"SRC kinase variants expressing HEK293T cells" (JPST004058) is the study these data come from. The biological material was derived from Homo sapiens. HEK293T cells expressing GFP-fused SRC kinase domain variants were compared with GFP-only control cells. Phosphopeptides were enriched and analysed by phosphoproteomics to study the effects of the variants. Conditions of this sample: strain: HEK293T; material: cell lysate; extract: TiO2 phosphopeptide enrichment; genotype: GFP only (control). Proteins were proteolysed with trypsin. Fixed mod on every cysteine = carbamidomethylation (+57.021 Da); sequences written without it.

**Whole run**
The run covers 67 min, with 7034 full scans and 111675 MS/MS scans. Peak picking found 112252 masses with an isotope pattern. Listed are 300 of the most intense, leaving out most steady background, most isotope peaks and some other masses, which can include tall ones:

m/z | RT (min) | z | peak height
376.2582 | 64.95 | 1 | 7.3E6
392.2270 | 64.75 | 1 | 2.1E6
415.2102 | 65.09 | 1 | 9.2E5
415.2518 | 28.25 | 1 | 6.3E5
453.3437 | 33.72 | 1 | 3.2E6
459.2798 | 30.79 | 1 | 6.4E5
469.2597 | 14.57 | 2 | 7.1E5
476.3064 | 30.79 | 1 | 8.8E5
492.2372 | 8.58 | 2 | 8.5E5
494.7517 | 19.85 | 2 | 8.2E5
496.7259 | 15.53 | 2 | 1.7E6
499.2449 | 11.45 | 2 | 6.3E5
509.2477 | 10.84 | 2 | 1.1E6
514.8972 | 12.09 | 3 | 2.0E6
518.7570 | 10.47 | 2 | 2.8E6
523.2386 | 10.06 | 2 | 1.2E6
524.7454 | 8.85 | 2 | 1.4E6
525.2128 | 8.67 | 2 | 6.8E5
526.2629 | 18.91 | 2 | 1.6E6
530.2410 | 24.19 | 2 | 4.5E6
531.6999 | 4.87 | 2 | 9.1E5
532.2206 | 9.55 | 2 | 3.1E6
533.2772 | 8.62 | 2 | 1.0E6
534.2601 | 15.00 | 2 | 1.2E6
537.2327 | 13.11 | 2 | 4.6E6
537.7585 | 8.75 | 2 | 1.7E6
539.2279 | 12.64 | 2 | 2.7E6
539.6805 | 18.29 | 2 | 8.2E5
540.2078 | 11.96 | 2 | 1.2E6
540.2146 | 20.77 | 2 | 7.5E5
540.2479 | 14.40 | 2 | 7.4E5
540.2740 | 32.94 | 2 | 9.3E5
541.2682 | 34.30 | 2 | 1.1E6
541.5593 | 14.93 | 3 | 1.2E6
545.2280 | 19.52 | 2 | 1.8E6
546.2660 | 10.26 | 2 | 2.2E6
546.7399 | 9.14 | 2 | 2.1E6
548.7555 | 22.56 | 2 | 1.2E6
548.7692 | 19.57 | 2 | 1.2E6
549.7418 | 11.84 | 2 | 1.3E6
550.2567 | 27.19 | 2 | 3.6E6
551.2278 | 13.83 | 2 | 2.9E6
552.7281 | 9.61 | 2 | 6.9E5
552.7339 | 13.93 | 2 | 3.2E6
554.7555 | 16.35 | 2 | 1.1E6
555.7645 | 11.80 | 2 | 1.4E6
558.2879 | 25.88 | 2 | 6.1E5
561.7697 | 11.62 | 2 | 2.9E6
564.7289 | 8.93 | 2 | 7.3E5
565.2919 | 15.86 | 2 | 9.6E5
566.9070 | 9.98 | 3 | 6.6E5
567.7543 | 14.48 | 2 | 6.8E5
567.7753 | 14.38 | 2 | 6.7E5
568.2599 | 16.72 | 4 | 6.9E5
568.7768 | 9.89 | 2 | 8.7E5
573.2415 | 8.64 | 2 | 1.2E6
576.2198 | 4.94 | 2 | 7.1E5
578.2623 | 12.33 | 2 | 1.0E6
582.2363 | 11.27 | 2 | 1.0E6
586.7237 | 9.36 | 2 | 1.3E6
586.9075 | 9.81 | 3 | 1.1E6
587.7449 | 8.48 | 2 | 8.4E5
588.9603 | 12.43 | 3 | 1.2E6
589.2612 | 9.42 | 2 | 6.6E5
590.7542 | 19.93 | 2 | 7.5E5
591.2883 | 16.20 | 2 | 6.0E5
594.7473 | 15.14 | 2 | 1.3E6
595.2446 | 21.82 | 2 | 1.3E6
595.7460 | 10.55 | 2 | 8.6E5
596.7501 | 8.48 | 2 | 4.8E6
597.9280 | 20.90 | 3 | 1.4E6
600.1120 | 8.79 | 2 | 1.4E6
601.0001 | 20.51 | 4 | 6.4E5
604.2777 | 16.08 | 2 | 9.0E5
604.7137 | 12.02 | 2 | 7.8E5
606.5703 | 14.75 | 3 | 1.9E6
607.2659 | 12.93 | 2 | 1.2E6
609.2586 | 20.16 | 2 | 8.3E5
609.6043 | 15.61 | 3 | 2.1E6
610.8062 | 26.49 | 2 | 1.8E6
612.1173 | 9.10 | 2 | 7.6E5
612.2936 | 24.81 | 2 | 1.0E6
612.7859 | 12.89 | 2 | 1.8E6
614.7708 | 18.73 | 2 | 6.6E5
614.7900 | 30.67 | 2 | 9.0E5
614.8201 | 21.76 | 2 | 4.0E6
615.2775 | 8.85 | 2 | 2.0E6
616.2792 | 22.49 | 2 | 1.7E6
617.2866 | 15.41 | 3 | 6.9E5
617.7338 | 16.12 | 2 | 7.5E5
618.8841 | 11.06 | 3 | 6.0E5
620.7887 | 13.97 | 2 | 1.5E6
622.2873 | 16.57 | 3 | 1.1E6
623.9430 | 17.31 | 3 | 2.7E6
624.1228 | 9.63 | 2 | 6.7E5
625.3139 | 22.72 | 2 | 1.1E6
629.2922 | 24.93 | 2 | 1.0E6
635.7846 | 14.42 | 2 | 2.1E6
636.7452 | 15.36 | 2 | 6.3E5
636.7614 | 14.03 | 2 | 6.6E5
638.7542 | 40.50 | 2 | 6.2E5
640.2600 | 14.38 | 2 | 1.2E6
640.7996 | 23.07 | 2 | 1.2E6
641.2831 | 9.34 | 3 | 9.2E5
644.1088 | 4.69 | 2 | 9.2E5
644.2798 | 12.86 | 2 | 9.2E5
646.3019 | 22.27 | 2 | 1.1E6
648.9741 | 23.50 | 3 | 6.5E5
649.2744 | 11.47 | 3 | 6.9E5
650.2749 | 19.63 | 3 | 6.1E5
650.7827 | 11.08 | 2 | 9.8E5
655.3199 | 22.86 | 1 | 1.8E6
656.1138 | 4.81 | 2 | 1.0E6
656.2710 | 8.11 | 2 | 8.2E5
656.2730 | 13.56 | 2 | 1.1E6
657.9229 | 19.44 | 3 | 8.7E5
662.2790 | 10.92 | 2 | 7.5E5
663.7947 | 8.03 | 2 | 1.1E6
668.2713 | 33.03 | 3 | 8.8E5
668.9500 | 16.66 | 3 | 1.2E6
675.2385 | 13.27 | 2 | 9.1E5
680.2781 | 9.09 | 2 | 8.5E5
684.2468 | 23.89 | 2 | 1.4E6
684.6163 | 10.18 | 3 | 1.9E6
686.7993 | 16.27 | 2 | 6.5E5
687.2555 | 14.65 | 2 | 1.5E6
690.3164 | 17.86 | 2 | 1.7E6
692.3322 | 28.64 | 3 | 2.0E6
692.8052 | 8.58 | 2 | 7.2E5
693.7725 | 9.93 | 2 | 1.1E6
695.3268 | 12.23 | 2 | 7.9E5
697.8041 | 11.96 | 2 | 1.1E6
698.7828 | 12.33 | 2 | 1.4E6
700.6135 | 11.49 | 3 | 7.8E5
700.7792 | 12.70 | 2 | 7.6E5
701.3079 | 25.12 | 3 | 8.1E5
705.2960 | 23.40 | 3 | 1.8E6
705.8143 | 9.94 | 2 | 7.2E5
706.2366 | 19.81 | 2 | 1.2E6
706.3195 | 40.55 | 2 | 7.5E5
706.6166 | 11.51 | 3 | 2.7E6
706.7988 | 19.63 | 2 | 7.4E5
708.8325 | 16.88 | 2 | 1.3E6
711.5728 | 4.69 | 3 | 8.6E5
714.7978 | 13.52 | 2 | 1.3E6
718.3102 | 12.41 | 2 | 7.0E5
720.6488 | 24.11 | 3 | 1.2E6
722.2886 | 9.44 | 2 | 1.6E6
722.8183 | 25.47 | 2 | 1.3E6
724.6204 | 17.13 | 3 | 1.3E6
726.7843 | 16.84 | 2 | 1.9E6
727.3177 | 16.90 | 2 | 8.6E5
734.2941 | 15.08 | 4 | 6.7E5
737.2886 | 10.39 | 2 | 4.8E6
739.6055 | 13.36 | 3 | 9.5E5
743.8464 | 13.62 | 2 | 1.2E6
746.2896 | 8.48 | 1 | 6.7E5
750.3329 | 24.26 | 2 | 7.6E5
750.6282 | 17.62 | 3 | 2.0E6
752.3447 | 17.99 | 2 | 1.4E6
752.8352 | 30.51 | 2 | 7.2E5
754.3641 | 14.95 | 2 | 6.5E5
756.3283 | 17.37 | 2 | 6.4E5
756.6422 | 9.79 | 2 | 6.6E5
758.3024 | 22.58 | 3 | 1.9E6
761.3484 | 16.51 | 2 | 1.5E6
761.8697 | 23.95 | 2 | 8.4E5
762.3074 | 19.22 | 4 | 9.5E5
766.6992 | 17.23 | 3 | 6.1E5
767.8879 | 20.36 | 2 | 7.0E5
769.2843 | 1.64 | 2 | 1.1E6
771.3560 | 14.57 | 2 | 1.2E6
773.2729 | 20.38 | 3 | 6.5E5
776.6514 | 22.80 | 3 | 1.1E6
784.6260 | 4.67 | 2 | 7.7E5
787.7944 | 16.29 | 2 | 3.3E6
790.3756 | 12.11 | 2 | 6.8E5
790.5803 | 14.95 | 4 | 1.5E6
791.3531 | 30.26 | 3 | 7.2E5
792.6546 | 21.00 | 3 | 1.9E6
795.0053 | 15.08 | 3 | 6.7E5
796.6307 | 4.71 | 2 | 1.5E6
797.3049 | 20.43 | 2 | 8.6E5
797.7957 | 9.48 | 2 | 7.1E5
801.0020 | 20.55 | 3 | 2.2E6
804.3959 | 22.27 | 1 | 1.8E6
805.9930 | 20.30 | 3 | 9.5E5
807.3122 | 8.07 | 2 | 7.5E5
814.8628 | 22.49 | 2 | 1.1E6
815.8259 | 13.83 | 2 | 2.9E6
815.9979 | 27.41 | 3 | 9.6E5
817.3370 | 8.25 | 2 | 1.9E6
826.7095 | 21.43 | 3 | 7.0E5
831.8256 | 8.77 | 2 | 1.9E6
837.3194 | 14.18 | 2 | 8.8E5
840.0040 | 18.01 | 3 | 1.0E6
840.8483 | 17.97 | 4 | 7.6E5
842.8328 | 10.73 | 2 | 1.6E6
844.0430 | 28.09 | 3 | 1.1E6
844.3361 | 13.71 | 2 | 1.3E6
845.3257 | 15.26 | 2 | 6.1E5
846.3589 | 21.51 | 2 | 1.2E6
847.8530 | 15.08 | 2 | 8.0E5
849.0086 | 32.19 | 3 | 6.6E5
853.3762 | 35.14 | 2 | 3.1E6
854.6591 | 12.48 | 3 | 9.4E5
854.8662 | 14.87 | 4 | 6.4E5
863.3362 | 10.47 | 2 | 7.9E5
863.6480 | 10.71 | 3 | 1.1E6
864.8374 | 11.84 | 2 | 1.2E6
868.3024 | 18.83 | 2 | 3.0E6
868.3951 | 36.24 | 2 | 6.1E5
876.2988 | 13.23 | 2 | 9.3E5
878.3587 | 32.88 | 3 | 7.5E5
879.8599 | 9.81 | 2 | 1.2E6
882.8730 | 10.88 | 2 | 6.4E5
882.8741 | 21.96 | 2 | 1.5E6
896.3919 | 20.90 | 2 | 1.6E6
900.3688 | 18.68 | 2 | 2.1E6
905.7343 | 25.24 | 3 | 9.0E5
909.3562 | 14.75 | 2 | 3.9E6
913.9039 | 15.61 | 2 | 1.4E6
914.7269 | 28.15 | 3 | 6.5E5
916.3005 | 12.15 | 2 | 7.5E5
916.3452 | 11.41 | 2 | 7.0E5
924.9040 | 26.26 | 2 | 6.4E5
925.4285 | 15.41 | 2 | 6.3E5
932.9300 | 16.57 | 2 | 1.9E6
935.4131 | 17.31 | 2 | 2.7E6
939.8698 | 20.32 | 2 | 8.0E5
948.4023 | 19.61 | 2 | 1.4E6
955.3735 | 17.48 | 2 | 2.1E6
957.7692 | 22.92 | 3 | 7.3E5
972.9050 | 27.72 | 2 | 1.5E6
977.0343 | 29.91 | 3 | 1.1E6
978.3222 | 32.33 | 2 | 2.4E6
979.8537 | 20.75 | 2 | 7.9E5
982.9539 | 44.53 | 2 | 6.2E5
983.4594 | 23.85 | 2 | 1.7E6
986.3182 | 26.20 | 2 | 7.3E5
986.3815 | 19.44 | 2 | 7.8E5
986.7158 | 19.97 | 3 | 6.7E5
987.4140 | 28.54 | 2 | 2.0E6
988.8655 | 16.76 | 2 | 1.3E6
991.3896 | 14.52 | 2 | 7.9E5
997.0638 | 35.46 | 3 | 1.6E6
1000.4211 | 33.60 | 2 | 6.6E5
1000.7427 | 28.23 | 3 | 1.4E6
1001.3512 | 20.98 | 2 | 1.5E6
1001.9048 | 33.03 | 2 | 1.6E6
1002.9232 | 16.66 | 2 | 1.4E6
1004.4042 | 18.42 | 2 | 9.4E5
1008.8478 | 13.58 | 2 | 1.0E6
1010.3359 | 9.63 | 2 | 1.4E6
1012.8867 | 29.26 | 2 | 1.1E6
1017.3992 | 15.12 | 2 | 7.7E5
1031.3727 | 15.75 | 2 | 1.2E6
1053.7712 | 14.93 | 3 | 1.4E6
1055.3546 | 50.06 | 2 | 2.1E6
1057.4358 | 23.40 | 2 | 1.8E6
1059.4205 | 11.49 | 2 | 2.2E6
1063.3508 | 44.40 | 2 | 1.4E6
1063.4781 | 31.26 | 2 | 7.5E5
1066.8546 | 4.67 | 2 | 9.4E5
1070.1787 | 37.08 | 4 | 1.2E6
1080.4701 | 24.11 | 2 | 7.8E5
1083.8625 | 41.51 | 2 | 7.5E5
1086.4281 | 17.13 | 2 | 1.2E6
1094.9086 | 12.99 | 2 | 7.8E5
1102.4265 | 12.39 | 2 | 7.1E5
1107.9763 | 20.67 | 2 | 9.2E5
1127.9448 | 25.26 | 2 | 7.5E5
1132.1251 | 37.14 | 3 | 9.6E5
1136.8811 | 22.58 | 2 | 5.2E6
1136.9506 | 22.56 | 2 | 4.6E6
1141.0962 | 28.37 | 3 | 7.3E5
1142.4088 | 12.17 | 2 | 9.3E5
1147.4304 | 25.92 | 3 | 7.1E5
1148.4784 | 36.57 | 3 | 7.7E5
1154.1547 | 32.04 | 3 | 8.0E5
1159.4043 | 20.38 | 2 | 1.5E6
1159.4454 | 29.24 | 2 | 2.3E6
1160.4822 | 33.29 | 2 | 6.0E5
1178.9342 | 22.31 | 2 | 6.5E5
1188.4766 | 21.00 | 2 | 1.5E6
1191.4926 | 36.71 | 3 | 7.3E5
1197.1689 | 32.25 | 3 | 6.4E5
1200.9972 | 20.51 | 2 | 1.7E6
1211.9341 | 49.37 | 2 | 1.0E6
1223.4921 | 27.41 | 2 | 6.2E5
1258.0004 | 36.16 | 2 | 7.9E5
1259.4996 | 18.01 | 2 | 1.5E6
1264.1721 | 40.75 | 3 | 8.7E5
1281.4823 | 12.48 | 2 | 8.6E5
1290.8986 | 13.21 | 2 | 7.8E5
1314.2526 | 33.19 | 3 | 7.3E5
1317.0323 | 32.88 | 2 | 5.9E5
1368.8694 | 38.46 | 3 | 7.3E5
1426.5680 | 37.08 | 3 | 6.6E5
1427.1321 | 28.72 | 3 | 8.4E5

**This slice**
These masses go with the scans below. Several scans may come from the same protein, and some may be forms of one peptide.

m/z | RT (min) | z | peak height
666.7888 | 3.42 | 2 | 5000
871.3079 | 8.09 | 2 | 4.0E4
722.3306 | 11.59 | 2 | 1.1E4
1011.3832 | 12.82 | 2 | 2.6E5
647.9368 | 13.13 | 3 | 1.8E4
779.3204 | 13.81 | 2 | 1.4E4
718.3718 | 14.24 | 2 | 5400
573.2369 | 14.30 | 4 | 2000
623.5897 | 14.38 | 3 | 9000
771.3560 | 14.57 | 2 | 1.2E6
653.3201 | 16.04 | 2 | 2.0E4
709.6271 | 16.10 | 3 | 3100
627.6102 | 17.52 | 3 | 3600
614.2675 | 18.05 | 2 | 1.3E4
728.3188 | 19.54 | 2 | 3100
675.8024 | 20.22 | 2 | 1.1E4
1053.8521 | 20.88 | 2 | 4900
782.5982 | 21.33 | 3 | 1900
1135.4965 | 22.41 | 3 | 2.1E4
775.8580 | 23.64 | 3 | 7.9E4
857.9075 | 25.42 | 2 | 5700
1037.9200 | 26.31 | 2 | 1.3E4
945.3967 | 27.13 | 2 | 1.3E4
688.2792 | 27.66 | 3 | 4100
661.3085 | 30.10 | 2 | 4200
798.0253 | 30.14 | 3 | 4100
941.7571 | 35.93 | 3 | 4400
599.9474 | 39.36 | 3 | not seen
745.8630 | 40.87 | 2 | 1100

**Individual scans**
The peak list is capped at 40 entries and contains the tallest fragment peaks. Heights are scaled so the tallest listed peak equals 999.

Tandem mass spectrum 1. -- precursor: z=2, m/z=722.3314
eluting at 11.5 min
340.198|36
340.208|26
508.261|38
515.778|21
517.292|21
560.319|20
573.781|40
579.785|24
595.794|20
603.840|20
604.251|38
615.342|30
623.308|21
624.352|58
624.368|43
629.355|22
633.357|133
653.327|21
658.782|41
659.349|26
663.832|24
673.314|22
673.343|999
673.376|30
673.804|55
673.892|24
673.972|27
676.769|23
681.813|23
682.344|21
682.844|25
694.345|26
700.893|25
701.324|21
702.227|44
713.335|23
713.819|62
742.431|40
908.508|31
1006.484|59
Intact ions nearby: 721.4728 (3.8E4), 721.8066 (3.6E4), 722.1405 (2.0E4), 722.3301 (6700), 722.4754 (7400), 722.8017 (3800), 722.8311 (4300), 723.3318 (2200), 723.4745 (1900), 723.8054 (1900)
Assignments: precursor-H3PO4++ = 673.343, precursor-NH3++ = 713.819, y8+ = 1006.484, b6+ = 702.227, y10-H3PO4++ = 573.781, y6+ = 742.431, b6-H3PO4+ = 604.251, b4-H3PO4+ = 340.198, y8-H3PO4+ = 908.508, precursor-H2O++ = 713.335
Top hit: KAAS(ph)PS(ph)PQSVRR
Est. probability: 90%
Source protein: Serine/arginine repetitive matrix protein 1 (SRRM1, Q8IYB3)

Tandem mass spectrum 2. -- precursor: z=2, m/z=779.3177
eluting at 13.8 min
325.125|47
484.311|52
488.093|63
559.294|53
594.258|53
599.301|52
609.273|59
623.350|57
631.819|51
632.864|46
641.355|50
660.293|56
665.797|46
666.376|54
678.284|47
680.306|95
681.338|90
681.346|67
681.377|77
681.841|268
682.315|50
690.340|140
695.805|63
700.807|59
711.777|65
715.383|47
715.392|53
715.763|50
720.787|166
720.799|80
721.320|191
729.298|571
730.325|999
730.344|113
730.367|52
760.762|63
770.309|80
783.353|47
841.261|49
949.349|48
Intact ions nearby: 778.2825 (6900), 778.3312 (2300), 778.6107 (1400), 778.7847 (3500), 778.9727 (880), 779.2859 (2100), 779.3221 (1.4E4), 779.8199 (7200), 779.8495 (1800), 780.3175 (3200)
Assignments: precursor-H3PO4++ = 730.325, precursor-H2O++ = 770.309, y12++ = 695.805, b5+ = 609.273, b10++ = 594.258, y8+ = 949.349, b6-H3PO4+ = 678.284
Top hit: S(ph)RVSVS(ph)PGRTS(ph)GK
Est. probability: 20%
Close rivals: S(ph)RVSVS(ph)PGRT(ph)SGK (prob. 5%); S(ph)RVSVSPGRT(ph)S(ph)GK (prob. 5%); something else (prob. 70%)
Source protein: Serine/arginine repetitive matrix protein 1 (SRRM1, Q8IYB3), if the peptide is right

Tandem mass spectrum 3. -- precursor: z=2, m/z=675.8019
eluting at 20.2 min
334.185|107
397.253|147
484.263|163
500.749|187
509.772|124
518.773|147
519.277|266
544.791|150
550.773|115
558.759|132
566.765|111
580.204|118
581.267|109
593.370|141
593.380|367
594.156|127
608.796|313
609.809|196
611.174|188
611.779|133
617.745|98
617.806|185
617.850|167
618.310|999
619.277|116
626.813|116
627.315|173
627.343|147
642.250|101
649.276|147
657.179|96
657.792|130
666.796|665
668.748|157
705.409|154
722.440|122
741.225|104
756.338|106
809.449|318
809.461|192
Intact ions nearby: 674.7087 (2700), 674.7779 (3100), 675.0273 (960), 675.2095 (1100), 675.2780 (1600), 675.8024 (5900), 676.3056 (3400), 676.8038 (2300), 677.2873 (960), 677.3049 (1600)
Assignments: precursor-H2O++ = 666.796, y5+ = 593.380, y7+ = 809.449, b6-H2O+ = 611.174, precursor-H3PO4++ 13C = 627.315, y9++ = 484.263, y3+ = 397.253, y10-H3PO4++ = 518.773, y10-H2O++ = 558.759, precursor-H3PO4++ = 626.813, internal PVH = 334.185
Top hit: ESS(ph)GTSEPVHLK
Est. probability: 70%
Close rivals: ES(ph)SGTSEPVHLK (prob. 10%); ESSGT(ph)SEPVHLK (prob. 5%)
Source protein: Ras GTPase-activating protein 2 (RASA2, Q15283)

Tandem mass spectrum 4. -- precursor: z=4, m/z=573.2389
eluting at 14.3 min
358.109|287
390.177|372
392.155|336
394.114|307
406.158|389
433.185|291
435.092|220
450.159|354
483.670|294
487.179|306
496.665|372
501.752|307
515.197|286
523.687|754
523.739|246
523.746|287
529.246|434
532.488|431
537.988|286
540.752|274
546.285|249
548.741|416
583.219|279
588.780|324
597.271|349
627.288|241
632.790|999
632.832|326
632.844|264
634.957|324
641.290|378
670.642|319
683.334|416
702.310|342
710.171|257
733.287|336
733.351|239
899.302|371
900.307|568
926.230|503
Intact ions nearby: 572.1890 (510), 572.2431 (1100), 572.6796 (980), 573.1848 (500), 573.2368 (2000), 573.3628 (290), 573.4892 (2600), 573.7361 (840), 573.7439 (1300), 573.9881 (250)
Assignments: y13++ = 632.790, precursor-H3PO4++++ = 548.741, y12++ = 597.271
Top hit: DS(ph)STMSHTVAGGGSGDHSHQVR
Est. probability: 20%
Close rivals: DSSTMS(ph)HTVAGGGSGDHSHQVR (prob. 15%); DSS(ph)TMSHTVAGGGSGDHSHQVR (prob. 10%); DSST(ph)MSHTVAGGGSGDHSHQVR (prob. 10%); something else (prob. 45%)
Source protein: Protein kinase C iota type (PRKCI, P41743), if the peptide is right

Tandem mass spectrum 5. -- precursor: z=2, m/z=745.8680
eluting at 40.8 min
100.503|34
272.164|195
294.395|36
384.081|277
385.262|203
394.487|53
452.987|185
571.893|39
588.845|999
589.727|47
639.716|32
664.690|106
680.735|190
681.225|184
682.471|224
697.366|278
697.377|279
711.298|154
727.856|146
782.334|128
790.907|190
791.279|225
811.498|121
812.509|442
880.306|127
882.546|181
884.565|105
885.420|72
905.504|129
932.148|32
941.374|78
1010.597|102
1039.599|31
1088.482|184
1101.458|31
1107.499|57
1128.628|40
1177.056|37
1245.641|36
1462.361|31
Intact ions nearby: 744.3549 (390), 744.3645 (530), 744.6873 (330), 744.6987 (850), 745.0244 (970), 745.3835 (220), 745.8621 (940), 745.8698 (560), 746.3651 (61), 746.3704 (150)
Assignments: y11-H3PO4++ = 588.845, b3+ = 384.081, y6+ = 682.471, y3+ = 385.262, b10-H2O+ = 1088.482, y8+ = 882.546, b7-H3PO4+ = 711.298, b8-H3PO4+ = 782.334, b8+ = 880.306, y7+ = 811.498, y9+ = 1010.597
Top hit: SES(ph)PQAEALLLPR
Est. probability: 95%
Close rivals: S(ph)ESPQAEALLLPR (prob. 5%)
Source protein: Isoform 4 of Sterile alpha motif domain-containing protein 11 (SAMD11, Q96NU1-4)

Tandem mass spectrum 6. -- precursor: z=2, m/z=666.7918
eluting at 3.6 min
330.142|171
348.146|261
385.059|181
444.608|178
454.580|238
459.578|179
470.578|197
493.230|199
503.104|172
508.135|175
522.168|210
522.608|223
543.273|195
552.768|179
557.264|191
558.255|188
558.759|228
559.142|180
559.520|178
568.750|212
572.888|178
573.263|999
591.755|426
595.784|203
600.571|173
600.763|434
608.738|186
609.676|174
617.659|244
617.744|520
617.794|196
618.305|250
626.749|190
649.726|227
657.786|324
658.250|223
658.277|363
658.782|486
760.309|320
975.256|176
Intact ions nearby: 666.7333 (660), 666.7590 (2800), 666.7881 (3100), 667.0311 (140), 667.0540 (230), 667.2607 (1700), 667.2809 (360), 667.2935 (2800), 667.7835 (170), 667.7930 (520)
Assignments: no ion series assigned
Top hit: no peptide assigned

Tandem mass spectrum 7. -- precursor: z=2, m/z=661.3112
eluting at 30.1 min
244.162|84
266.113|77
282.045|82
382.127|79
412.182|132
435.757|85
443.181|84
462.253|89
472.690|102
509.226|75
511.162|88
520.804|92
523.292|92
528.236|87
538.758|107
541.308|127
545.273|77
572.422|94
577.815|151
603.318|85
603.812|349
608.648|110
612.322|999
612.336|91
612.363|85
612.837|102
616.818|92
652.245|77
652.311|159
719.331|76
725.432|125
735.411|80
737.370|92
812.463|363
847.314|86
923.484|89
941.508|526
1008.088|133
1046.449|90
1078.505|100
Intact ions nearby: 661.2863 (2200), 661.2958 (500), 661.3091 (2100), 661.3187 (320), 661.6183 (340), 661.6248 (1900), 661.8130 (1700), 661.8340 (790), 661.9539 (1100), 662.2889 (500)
Assignments: precursor-H3PO4++ = 612.322, y9+ = 941.508, y8+ = 812.463, precursor-H2O++ = 652.311, y11++ = 577.815, b4-H3PO4+ = 412.182, y5+ = 541.308, y7+ = 725.432, y5-H2O+ = 523.292, y9-H2O++ = 462.253, y9-H2O+ = 923.484, b2+ = 282.045
Top hit: S(ph)NVESALSHGLK
Est. probability: 99%
Source protein: Nucleolar protein 8 (NOL8, Q76FK4)

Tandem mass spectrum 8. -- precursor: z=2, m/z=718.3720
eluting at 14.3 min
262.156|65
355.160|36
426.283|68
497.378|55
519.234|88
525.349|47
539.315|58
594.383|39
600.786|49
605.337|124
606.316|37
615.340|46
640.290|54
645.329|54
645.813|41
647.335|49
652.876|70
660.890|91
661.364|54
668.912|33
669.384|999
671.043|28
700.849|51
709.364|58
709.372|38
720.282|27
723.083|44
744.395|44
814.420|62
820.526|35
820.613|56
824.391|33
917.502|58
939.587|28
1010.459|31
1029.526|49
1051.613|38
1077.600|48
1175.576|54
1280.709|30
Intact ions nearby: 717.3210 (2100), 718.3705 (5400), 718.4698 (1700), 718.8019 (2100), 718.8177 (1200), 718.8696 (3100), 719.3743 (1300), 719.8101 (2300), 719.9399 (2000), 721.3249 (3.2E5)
Assignments: precursor-H3PO4++ = 669.384, y4+ = 519.234, b4+ = 426.283, b8+ = 917.502, b10-H3PO4++ = 539.315, precursor-H2O++ = 709.364, b10+ = 1175.576, b9-NH3+ = 1029.526, y5+ = 647.335, b10-H3PO4+ = 1077.600, b5+ = 525.349, y6+ = 744.395, b6-H3PO4+ = 594.383, y8+ = 1010.459
Top hit: RAVVVS(ph)PKEENK
Est. probability: 99%
Source protein: Cyclin-K (CCNK, O75909)

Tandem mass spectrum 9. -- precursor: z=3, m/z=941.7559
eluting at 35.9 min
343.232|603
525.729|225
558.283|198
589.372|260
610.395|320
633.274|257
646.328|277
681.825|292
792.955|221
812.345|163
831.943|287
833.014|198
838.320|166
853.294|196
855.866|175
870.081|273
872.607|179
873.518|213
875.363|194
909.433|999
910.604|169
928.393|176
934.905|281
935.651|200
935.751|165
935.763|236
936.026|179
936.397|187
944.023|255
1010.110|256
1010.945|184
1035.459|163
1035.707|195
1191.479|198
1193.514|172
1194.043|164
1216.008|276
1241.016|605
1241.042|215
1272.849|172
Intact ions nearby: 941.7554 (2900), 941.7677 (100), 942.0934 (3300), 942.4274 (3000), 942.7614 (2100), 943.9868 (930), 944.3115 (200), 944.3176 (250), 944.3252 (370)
Assignments: no ion series assigned
Top hit: no confident match

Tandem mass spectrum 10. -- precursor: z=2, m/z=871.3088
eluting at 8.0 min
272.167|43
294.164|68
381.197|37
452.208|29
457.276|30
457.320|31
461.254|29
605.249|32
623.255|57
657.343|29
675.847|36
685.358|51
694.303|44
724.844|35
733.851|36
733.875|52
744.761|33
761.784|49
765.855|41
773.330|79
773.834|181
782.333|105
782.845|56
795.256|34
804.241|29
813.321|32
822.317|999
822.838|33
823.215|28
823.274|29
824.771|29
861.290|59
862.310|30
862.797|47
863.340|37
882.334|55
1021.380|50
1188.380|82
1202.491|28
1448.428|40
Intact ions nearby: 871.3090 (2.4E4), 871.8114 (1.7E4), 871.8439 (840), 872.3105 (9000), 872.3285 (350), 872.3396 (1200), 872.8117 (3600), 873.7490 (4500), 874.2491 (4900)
Assignments: precursor-H3PO4++ = 822.317, b9-H3PO4+ = 1188.380, b2+ = 294.164, y7+ = 861.290, y5+ = 623.255, b8-H3PO4+ = 1021.380, precursor-NH3++ = 862.797, y6+ = 694.303, y2+ = 272.167, y11+ = 1448.428, y5-H2O+ = 605.249, precursor-H2O++ = 862.310
Top hit: RHS(ph)PS(ph)RS(ph)AS(ph)PSPR
Est. probability: 30%
Close rivals: RHS(ph)PS(ph)RS(ph)ASPS(ph)PR (prob. 15%); RHS(ph)PS(ph)RSAS(ph)PS(ph)PR (prob. 10%); RHSPS(ph)RS(ph)AS(ph)PS(ph)PR (prob. 10%); something else (prob. 35%)
Source protein: Serine/arginine repetitive matrix protein 1 (SRRM1, Q8IYB3), if the peptide is right

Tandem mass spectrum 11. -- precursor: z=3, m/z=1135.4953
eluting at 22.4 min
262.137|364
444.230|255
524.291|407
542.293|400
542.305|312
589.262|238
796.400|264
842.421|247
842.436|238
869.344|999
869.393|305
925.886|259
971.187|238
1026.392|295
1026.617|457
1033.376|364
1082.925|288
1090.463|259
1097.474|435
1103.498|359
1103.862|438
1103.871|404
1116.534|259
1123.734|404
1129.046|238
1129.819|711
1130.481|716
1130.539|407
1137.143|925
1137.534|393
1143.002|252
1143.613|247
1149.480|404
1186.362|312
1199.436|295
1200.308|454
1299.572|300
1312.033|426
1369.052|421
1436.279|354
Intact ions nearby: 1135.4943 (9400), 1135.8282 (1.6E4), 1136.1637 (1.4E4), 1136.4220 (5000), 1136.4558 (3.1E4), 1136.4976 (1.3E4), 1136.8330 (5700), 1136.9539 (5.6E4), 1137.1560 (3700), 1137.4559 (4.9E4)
Assignments: y16++ = 869.344, precursor-NH3+++ = 1129.819, y34+++ = 1097.474, b6-H2O+ = 524.291, b6+ = 542.293, y2+ = 262.137, y17++ = 925.886
Top hit: NAVASVQNGPGGGPSSSSIGSASKSDES(ph)STEETDK
Est. probability: 15%
Close rivals: NAVASVQNGPGGGPSSSSIGSASKSDESS(ph)TEETDK (prob. 15%); NAVASVQNGPGGGPSSSSIGSASKSDESSTEET(ph)DK (prob. 10%); NAVASVQNGPGGGPSSSSIGSASKSDESST(ph)EETDK (prob. 10%); something else (prob. 50%)
Source protein: THO complex subunit 2 (THOC2, Q8NI27), if the peptide is right

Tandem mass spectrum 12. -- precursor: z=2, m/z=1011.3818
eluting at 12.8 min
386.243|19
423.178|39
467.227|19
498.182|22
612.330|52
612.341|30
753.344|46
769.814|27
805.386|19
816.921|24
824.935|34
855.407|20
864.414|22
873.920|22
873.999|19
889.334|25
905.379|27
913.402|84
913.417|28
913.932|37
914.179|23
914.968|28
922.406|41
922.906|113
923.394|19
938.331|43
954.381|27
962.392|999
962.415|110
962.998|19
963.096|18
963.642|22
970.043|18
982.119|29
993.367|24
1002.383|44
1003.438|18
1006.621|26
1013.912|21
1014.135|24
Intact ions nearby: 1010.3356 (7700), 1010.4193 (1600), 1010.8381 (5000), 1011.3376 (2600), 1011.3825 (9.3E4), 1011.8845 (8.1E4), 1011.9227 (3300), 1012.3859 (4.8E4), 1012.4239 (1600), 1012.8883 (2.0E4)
Assignments: precursor-H3PO4++ = 962.392, y6+ = 612.330, b6+ = 753.344, precursor-H2O++ = 1002.383, b16++ = 938.331, b3+ = 423.178, y9-H3PO4+ = 905.379, b16-H3PO4++ = 889.334, y4+ = 386.243
Top hit: RVS(ph)SSRS(ph)VS(ph)GS(ph)PEPAAK
Est. probability: 15%
Close rivals: RVS(ph)S(ph)S(ph)RSVSGS(ph)PEPAAK (prob. 10%); RVS(ph)S(ph)SRS(ph)VSGS(ph)PEPAAK (prob. 10%); RVS(ph)SS(ph)RS(ph)VSGS(ph)PEPAAK (prob. 10%); something else (prob. 55%)
Source protein: Serine/arginine repetitive matrix protein 1 (SRRM1, Q8IYB3), if the peptide is right

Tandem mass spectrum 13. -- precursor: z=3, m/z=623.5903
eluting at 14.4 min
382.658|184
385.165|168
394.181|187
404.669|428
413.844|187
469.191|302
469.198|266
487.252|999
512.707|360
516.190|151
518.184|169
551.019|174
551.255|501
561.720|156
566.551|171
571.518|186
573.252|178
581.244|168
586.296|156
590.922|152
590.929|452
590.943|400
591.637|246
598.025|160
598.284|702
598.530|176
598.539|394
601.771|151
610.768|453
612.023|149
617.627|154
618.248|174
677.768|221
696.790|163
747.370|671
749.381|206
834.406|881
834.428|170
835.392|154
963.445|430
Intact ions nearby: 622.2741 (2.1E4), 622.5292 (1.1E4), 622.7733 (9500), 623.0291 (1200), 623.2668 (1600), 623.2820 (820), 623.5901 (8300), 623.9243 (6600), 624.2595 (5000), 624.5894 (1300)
Assignments: y4+ = 487.252, y7+ = 834.406, y6+ = 747.370, b5-H3PO4+ = 551.255, y10++ = 610.768, precursor-H3PO4+++ = 590.929, y8+ = 963.445, b8-H3PO4++ = 469.198, b8++ = 518.184
Top hit: HKSES(ph)PCESPYPNEK
Est. probability: 70%
Close rivals: HKS(ph)ESPCESPYPNEK (prob. 15%)
Source protein: THO complex subunit 2 (THOC2, Q8NI27)

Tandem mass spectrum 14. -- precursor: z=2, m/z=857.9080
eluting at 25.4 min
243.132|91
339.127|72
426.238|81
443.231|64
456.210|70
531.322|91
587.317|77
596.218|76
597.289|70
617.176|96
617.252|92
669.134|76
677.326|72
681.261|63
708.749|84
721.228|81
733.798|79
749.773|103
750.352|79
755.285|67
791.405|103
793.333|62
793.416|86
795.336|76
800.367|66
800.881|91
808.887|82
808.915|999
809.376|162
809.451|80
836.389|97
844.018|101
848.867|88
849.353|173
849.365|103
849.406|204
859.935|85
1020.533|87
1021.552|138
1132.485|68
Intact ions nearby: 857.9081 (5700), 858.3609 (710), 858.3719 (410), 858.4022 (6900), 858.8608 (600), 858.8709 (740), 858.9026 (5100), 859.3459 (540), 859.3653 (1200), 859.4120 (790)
Assignments: precursor-NH3++ = 849.406, b2+ = 243.132, b5+ = 587.317, y5+ = 597.289
Top hit: EISRTSNWGSSFSEK
Est. probability: 60%
Close rivals: something else (prob. 40%)
Source protein: Putative uncharacterized protein encoded by LINC00474 (LINC00474, Q9P2X8), if the peptide is right

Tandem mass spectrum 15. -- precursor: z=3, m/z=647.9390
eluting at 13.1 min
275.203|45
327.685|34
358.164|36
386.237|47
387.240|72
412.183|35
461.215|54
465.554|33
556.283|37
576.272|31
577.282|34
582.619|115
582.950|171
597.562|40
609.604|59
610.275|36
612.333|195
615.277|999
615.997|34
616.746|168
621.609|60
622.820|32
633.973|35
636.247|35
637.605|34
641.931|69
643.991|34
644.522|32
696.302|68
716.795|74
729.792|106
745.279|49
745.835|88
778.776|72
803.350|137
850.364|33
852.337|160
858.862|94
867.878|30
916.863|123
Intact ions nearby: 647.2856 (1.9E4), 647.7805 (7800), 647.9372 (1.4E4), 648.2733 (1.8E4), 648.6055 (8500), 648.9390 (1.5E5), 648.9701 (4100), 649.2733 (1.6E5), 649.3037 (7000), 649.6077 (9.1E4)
Assignments: precursor-H3PO4+++ = 615.277, y6+ = 612.333, b11-H3PO4++ = 616.746, b13-H3PO4++ = 729.792, y13++ = 716.795, b13++ = 778.776, precursor-H2O+++ = 641.931, b8-H3PO4++ = 461.215, y4+ = 386.237
Top hit: RVSS(ph)SRS(ph)VSGS(ph)PEPAAK
Est. probability: 10%
Close rivals: RVSS(ph)S(ph)RSVSGS(ph)PEPAAK (prob. 10%); RVS(ph)SSRS(ph)VSGS(ph)PEPAAK (prob. 10%); RVS(ph)SS(ph)RSVSGS(ph)PEPAAK (prob. 5%); something else (prob. 65%)
Source protein: Serine/arginine repetitive matrix protein 1 (SRRM1, Q8IYB3), if the peptide is right

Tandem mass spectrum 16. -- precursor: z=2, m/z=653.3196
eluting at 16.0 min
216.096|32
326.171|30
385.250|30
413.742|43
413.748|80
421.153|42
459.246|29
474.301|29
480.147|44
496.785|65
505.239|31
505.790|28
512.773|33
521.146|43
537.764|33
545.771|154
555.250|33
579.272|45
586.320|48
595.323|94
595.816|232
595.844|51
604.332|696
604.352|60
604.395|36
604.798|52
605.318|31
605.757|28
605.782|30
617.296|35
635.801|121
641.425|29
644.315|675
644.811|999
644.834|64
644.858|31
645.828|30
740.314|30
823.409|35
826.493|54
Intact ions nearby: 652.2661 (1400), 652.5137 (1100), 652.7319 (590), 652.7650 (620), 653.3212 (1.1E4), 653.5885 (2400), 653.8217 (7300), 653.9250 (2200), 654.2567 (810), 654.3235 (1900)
Assignments: precursor-NH3++ = 644.811, precursor-H3PO4++ = 604.332, precursor-H2O++ = 644.315, y9++ = 545.771, y7++ = 413.748, y9-H3PO4++ = 496.785, y7+ = 826.493, b4+ = 480.147, b8-H3PO4+ = 823.409, b2+ = 216.096, y3+ = 385.250
Top hit: QSPS(ph)PSTRPIR
Est. probability: 90%
Source protein: Serine/arginine repetitive matrix protein 1 (SRRM1, Q8IYB3)

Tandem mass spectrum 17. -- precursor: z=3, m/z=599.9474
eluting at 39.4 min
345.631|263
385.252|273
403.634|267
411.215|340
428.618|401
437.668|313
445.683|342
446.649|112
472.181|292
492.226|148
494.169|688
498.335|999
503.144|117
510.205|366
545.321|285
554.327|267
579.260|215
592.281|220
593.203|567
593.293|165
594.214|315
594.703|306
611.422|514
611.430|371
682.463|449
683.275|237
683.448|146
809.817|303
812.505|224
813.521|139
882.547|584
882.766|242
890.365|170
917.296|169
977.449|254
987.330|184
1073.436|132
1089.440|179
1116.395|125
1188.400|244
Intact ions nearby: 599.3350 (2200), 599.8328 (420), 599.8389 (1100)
Relative to scan 5, this peptide measures about 307.10 Da heavier. Recurring here: that scan's y3+, y6+ and y8+.
Assignments: y4+ = 498.335, b8++ = 494.169, y8+ = 882.547, b5-H3PO4+ = 593.203, y5+ = 611.422, y6+ = 682.463, b10++ = 594.214, y10-H2O++ = 545.321, y3+ = 385.252, y10++ = 554.327, b6-H3PO4++ = 345.631, b8+ = 987.330, b10-H3PO4+ = 1089.440, b9+ = 1116.395
Top hit: ARS(ph)ES(ph)PQAEALLLPR
Est. probability: 99%
Source protein: Isoform 4 of Sterile alpha motif domain-containing protein 11 (SAMD11, Q96NU1-4)

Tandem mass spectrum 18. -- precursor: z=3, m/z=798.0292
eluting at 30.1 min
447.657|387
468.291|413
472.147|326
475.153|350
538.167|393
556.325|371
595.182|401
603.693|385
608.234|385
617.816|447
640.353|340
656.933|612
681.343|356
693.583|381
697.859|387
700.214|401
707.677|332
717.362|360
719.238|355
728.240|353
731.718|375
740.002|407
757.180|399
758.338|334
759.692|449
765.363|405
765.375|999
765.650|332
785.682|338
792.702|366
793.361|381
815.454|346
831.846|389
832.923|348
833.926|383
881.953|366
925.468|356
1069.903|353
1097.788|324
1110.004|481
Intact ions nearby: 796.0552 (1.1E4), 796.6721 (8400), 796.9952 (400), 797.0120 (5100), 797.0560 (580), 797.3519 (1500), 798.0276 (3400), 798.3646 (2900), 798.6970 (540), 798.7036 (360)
Assignments: y20+++ = 740.002, precursor-H3PO4+++ = 765.363, y15++ = 881.953, y16++ = 925.468, y7+ = 815.454
Top hit: SSGS(ph)GSSVADERVDYVVVDQQK
Est. probability: 20%
Close rivals: SS(ph)GSGSSVADERVDYVVVDQQK (prob. 15%); S(ph)SGSGSSVADERVDYVVVDQQK (prob. 15%); SSGSGS(ph)SVADERVDYVVVDQQK (prob. 5%); something else (prob. 45%)
Source protein: GRB2-associated-binding protein 1 (GAB1, Q13480), if the peptide is right

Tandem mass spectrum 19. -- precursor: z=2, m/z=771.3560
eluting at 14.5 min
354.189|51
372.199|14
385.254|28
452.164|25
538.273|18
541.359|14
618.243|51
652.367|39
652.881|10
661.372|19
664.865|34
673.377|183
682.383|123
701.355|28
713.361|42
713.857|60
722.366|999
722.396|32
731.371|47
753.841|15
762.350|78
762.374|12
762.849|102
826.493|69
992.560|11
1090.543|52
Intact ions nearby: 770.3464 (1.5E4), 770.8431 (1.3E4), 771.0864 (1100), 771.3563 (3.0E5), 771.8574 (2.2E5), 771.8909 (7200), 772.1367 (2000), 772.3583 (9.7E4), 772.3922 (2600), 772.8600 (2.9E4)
Against scan 16, this peptide measures about 236.07 Da heavier. The peaks in common include scan 16's y3+ and y7+. Moved by the same mass: that scan's b2+ to 452.164 (b3+ here).
Assignments: precursor-H3PO4++ = 722.366, precursor-NH3++ = 762.849, precursor-H2O++ = 762.350, y7+ = 826.493, y9+ = 1090.543, b3-H3PO4+ = 354.189, b5-H3PO4+ = 618.243, y3+ = 385.254, b3+ = 452.164, y4+ = 541.359, y9-H3PO4+ = 992.560
Top hit: RQS(ph)PS(ph)PSTRPIR
Est. probability: 75%
Close rivals: RQS(ph)PSPS(ph)TRPIR (prob. 10%); something else (prob. 15%)
Source protein: Serine/arginine repetitive matrix protein 1 (SRRM1, Q8IYB3)

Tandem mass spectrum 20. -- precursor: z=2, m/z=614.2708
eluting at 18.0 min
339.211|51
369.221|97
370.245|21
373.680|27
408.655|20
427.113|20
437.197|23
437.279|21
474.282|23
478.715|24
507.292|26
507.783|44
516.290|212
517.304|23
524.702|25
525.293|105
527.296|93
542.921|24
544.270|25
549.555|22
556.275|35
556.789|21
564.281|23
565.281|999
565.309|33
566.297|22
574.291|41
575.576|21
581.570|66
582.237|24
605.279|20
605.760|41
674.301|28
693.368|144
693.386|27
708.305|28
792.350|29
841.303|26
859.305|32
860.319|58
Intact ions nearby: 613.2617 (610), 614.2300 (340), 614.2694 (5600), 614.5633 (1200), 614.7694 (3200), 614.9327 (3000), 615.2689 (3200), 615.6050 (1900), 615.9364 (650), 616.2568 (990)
Assignments: precursor-H3PO4++ = 565.281, y7-H3PO4+ = 693.368, y3+ = 369.221, y5+ = 527.296, b3-H3PO4+ = 339.211, precursor-NH3++ = 605.760, b7+ = 859.305, b6-H3PO4+ = 674.301, b7-H2O+ = 841.303, b3+ = 437.197
Top hit: RLS(ph)PS(ph)ASPPR
Est. probability: 85%
Close rivals: something else (prob. 15%)
Source protein: Serine/arginine repetitive matrix protein 1 (SRRM1, Q8IYB3)

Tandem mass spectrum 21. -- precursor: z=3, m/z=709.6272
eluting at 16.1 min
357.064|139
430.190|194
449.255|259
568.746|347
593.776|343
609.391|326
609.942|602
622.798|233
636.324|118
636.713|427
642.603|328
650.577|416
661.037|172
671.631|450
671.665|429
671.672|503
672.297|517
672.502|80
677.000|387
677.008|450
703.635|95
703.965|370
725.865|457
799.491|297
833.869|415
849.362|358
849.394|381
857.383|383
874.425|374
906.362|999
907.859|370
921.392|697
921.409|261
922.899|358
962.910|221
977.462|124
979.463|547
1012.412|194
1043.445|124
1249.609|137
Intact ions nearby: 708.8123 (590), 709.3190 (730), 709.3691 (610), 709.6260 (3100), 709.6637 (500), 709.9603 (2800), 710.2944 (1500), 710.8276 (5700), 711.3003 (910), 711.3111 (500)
Assignments: y15++ = 906.362, y15-H3PO4++ = 857.383, y10++ = 593.776, y16++ = 962.910, b4+ = 430.190, precursor-H2O+++ = 703.635
Top hit: DSLNTS(ph)ENDSEHQTNVTR
Est. probability: 20%
Close rivals: DSLNTSENDSEHQT(ph)NVTR (prob. 15%); DSLNT(ph)SENDSEHQTNVTR (prob. 10%); DSLNTSENDSEHQTNVT(ph)R (prob. 5%); something else (prob. 50%)
Source protein: Activating transcription factor 7-interacting protein 2 (ATF7IP2, Q5U623), if the peptide is right

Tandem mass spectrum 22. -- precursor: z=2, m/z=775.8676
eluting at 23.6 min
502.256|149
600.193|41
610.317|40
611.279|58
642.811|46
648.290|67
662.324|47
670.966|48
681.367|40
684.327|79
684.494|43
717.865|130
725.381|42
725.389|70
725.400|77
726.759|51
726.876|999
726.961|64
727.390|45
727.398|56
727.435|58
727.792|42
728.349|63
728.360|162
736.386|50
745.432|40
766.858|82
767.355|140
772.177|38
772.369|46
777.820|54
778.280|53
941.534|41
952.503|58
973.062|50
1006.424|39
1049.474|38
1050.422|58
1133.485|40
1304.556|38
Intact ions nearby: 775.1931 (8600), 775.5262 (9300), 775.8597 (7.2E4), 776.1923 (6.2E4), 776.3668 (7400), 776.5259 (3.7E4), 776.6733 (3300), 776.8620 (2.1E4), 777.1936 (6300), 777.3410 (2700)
Assignments: precursor-H3PO4++ = 726.876, y6+ = 728.360, y4+ = 502.256, precursor-NH3++ = 767.355, precursor-H2O++ = 766.858, b7-H3PO4+ = 725.389, b9+ = 1049.474
Top hit: LRLDTGS(ph)PEPETR
Est. probability: 55%
Close rivals: LRLDT(ph)GSPEPETR (prob. 5%); something else (prob. 40%)
Source protein: Little elongation complex subunit 1 (ICE1, Q9Y2F5), if the peptide is right

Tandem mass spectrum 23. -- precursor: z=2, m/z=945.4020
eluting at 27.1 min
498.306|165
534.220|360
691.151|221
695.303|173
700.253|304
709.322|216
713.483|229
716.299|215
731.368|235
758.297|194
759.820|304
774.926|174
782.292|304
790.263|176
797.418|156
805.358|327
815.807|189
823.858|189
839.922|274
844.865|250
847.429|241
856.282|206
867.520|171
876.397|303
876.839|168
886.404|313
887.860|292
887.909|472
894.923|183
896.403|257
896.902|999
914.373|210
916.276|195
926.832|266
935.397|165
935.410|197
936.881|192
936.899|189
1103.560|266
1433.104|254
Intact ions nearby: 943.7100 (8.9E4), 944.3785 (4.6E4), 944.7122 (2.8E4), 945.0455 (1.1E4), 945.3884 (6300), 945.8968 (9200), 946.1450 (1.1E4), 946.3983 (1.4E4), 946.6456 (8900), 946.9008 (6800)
Assignments: y9+ = 1103.560, precursor-H3PO4++ = 896.403, b8-H3PO4+ = 856.282, precursor-NH3++ = 936.881, b14++ = 815.807, y4+ = 498.306
Top hit: S(ph)DDSKSSS(ph)PELVTHLK
Est. probability: 40%
Close rivals: SDDS(ph)KSSS(ph)PELVTHLK (prob. 10%); S(ph)DDSKSS(ph)SPELVTHLK (prob. 5%); SDDSKS(ph)SS(ph)PELVTHLK (prob. 5%); something else (prob. 40%)
Source protein: Rho GTPase-activating protein 1 (ARHGAP1, Q07960), if the peptide is right

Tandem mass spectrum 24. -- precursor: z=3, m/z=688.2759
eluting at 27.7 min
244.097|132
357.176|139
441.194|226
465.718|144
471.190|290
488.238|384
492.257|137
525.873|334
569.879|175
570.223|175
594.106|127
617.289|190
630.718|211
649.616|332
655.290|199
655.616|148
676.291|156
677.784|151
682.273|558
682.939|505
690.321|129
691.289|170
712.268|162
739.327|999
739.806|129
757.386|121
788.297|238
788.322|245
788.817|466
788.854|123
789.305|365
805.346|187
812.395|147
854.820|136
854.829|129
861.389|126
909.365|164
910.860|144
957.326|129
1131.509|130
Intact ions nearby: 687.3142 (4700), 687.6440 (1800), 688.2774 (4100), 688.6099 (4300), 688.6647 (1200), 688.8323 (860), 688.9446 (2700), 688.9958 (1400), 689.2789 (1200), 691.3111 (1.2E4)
Assignments: y13-H3PO4++ = 739.327, precursor-H2O+++ = 682.273, y4+ = 488.238, b4-NH3+ = 471.190, b13++ = 788.297, y6+ = 712.268, b11++ = 676.291, precursor-H3PO4+++ = 655.616, b3+ = 357.176, b2+ = 244.097, y15-H3PO4++ = 861.389
Top hit: QDIMPEVDKQS(ph)GS(ph)PESR
Est. probability: 75%
Close rivals: QDIMPEVDKQS(ph)GSPES(ph)R (prob. 15%)
Source protein: Nuclear receptor coactivator 7 (NCOA7, Q8NI08)

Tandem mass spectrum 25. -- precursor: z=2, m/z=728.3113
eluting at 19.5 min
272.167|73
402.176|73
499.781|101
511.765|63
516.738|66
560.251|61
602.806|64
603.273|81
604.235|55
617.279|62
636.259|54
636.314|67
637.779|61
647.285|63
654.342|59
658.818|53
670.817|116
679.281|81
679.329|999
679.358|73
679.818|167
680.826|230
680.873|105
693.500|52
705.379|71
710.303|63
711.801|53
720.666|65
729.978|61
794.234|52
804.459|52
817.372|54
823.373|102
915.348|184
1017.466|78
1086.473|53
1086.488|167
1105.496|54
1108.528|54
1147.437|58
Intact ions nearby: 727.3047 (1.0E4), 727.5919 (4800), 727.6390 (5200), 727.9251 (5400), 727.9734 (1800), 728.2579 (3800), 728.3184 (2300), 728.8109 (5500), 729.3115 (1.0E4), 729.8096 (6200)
Assignments: precursor-H3PO4++ = 679.329, b10-H3PO4+ = 1086.488, y10++ = 603.273, b9+ = 1017.466, y2+ = 272.167, y6++ = 402.176, y6-H3PO4+ = 705.379, y11-H2O++ = 637.779, y7-H3PO4+ = 804.459
Top hit: YSSSEVNHLS(ph)PR
Est. probability: 90%
Source protein: Discoidin, CUB and LCCL domain-containing protein 2 (DCBLD2, Q96PD2)

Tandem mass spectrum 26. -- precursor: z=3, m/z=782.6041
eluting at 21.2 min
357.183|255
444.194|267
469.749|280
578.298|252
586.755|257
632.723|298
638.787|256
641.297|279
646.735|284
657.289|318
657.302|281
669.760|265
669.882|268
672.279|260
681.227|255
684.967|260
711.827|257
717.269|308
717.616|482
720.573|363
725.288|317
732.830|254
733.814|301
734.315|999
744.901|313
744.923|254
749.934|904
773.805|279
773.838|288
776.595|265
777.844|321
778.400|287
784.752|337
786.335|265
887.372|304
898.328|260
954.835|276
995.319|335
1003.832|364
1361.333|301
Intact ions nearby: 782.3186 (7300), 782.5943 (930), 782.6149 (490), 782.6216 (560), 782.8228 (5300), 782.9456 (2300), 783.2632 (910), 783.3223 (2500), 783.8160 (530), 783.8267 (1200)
Assignments: precursor-H3PO4+++ = 749.934, y16-H3PO4++ = 1003.832, y15++ = 995.319, y5+ = 657.289, y17+++ = 744.901, y7+ = 887.372, y7++ = 444.194, precursor-H2O+++ = 776.595, y6+ = 786.335, b3+ = 357.183
Top hit: LQDS(ph)S(ph)S(ph)EEEDVTEETDHR
Est. probability: 40%
Close rivals: something else (prob. 60%)
Source protein: Nucleolar protein 8 (NOL8, Q76FK4), if the peptide is right

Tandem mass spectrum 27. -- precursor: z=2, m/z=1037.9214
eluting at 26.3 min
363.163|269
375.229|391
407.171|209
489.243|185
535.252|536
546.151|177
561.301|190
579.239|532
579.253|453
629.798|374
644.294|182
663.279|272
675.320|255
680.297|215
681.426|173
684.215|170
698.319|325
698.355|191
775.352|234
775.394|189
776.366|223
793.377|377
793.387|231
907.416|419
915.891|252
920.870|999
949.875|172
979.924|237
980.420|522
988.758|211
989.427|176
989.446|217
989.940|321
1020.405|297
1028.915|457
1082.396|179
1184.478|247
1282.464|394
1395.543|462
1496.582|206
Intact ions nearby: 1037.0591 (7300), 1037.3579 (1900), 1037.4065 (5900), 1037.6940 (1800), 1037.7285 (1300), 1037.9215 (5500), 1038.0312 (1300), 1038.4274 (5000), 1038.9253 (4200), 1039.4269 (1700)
Assignments: y15++ = 920.870, y4+ = 535.252, b5+ = 579.239, y11+ = 1395.543, precursor-H2O++ = 1028.915, b8+ = 907.416, y10+ = 1282.464, y3+ = 375.229, b7+ = 793.377, y5+ = 698.319, b3+ = 363.163, y10-H3PO4+ = 1184.478, b7-H2O+ = 775.352, b6+ = 680.297, y12+ = 1496.582
Top hit: AYQDTTLNSS(ph)SEYCVEK
Est. probability: 60%
Close rivals: AYQDTTLNSSS(ph)EYCVEK (prob. 25%); AYQDTTLNS(ph)SSEYCVEK (prob. 10%)
Source protein: Putative pre-mRNA-splicing factor ATP-dependent RNA helicase DHX32 (DHX32, Q7L7V1)

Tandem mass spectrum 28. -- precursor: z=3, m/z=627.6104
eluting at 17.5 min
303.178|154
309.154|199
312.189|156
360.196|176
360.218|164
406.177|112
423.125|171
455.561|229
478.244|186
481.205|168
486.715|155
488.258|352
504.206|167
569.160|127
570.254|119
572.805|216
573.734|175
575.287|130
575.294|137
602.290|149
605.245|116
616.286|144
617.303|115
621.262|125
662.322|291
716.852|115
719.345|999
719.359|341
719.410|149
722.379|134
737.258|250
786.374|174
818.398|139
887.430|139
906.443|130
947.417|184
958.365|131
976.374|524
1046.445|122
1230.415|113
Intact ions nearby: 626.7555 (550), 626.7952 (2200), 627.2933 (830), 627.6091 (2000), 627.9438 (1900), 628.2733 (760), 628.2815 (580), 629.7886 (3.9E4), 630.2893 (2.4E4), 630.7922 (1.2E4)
Assignments: y8+ = 719.345, b11+ = 976.374, y5+ = 488.258, y7+ = 662.322, b8+ = 737.258, y4+ = 360.196, internal ASS(ph)P = 423.125, y3+ = 303.178, y9+ = 818.398, y10-H2O+ = 887.430, b11-H2O+ = 958.365, y6+ = 575.287, b6+ = 569.160
Top hit: GDAASS(ph)PAPAASVGSSQGGAR
Est. probability: 60%
Close rivals: GDAAS(ph)SPAPAASVGSSQGGAR (prob. 20%); GDAASSPAPAAS(ph)VGSSQGGAR (prob. 15%)
Source protein: Chromosome transmission fidelity protein 18 homolog (CHTF18, Q8WVB6)

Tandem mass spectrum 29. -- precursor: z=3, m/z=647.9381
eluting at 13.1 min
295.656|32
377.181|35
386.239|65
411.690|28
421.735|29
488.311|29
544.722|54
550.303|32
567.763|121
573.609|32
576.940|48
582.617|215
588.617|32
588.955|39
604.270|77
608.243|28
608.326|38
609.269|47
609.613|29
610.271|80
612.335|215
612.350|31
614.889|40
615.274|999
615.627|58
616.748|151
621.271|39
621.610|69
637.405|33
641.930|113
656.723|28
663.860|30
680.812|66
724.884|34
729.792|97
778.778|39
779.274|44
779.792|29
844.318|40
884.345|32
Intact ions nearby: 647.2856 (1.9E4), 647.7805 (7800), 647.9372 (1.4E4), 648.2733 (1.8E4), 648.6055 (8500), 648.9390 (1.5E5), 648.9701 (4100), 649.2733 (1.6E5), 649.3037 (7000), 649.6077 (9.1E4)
Assignments: no ion series assigned
Top hit: unidentified

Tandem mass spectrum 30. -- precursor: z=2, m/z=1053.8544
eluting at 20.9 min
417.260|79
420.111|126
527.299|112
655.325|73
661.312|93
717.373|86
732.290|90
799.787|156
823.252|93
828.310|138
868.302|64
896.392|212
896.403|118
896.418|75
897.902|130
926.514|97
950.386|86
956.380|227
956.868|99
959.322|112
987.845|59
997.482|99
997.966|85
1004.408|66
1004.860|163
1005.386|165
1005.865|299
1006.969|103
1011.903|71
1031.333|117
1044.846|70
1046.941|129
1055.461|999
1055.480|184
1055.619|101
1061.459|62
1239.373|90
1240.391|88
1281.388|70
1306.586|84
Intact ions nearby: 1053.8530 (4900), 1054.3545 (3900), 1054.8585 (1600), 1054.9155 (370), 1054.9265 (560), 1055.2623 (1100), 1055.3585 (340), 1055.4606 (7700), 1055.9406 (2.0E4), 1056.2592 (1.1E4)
Assignments: precursor-H3PO4++ = 1004.860, y6+ = 828.310, y5+ = 661.312, y9+ = 1239.373, b6-H3PO4+ = 655.325, precursor-H2O++ = 1044.846
Top hit: RNSIS(ph)DDDT(ph)DS(ph)EDELR
Est. probability: 40%
Close rivals: RNS(ph)ISDDDT(ph)DS(ph)EDELR (prob. 25%); something else (prob. 35%)
Source protein: Nucleolar protein 8 (NOL8, Q76FK4), if the peptide is right

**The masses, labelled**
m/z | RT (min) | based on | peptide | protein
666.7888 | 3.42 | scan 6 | unassigned | -
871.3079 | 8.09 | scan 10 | RHS(ph)PS(ph)RS(ph)AS(ph)PSPR (only a guess) | SRRM1, if the peptide is right
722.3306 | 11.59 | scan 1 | KAAS(ph)PS(ph)PQSVRR | SRRM1
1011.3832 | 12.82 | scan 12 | RVS(ph)SSRS(ph)VS(ph)GS(ph)PEPAAK (only a guess) | SRRM1, if the peptide is right
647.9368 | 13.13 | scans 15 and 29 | RVSS(ph)SRS(ph)VSGS(ph)PEPAAK (only a guess) | SRRM1, if the peptide is right
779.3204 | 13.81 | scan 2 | S(ph)RVSVS(ph)PGRTS(ph)GK (only a guess) | SRRM1, if the peptide is right
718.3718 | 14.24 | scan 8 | RAVVVS(ph)PKEENK | CCNK
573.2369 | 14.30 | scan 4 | DS(ph)STMSHTVAGGGSGDHSHQVR (only a guess) | PRKCI, if the peptide is right
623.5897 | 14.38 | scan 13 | HKSES(ph)PCESPYPNEK (site uncertain) | THOC2
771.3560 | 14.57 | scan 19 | RQS(ph)PS(ph)PSTRPIR (site uncertain) | SRRM1
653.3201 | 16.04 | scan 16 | QSPS(ph)PSTRPIR | SRRM1
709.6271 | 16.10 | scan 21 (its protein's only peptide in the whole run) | DSLNTS(ph)ENDSEHQTNVTR (only a guess) | ATF7IP2, if the peptide is right (rests on one peptide)
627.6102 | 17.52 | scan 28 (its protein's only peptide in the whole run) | GDAASS(ph)PAPAASVGSSQGGAR (site uncertain) | CHTF18 (rests on one peptide)
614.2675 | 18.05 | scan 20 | RLS(ph)PS(ph)ASPPR | SRRM1
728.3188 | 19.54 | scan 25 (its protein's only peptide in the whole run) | YSSSEVNHLS(ph)PR | DCBLD2 (rests on one peptide)
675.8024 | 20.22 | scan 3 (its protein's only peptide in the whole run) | ESS(ph)GTSEPVHLK (site uncertain) | RASA2 (rests on one peptide)
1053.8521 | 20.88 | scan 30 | RNSIS(ph)DDDT(ph)DS(ph)EDELR (only a guess) | NOL8, if the peptide is right
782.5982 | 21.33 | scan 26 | LQDS(ph)S(ph)S(ph)EEEDVTEETDHR (only a guess) | NOL8, if the peptide is right
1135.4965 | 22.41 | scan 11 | NAVASVQNGPGGGPSSSSIGSASKSDES(ph)STEETDK (only a guess) | THOC2, if the peptide is right
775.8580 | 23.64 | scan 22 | LRLDTGS(ph)PEPETR (uncertain) | ICE1, if the peptide is right
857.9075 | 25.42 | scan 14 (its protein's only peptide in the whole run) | EISRTSNWGSSFSEK (uncertain) | LINC00474, if the peptide is right (rests on one peptide)
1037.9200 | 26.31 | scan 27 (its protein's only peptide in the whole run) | AYQDTTLNSS(ph)SEYCVEK (site uncertain) | DHX32 (rests on one peptide)
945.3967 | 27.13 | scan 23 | S(ph)DDSKSSS(ph)PELVTHLK (only a guess) | ARHGAP1, if the peptide is right
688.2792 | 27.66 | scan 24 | QDIMPEVDKQS(ph)GS(ph)PESR (site uncertain) | NCOA7
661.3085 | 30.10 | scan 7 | S(ph)NVESALSHGLK | NOL8
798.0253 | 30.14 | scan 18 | SSGS(ph)GSSVADERVDYVVVDQQK (only a guess) | GAB1, if the peptide is right
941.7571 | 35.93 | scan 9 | unassigned | -
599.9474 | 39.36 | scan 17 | ARS(ph)ES(ph)PQAEALLLPR | SAMD11
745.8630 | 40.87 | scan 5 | SES(ph)PQAEALLLPR (site uncertain) | SAMD11

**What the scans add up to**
- Scans 1, 16, 19 and 20: 4 peptides of Serine/arginine repetitive matrix protein 1 (SRRM1, Q8IYB3). These scans cover residues 387-396, 711-722 and 735-746 of its 904 residues. Scans 2, 10, 12 and 15 may belong here too.
- Scans 5 and 17: 2 peptides of Isoform 4 of Sterile alpha motif domain-containing protein 11 (SAMD11, Q96NU1-4). These scans cover residues 167-181 of its 666 residues.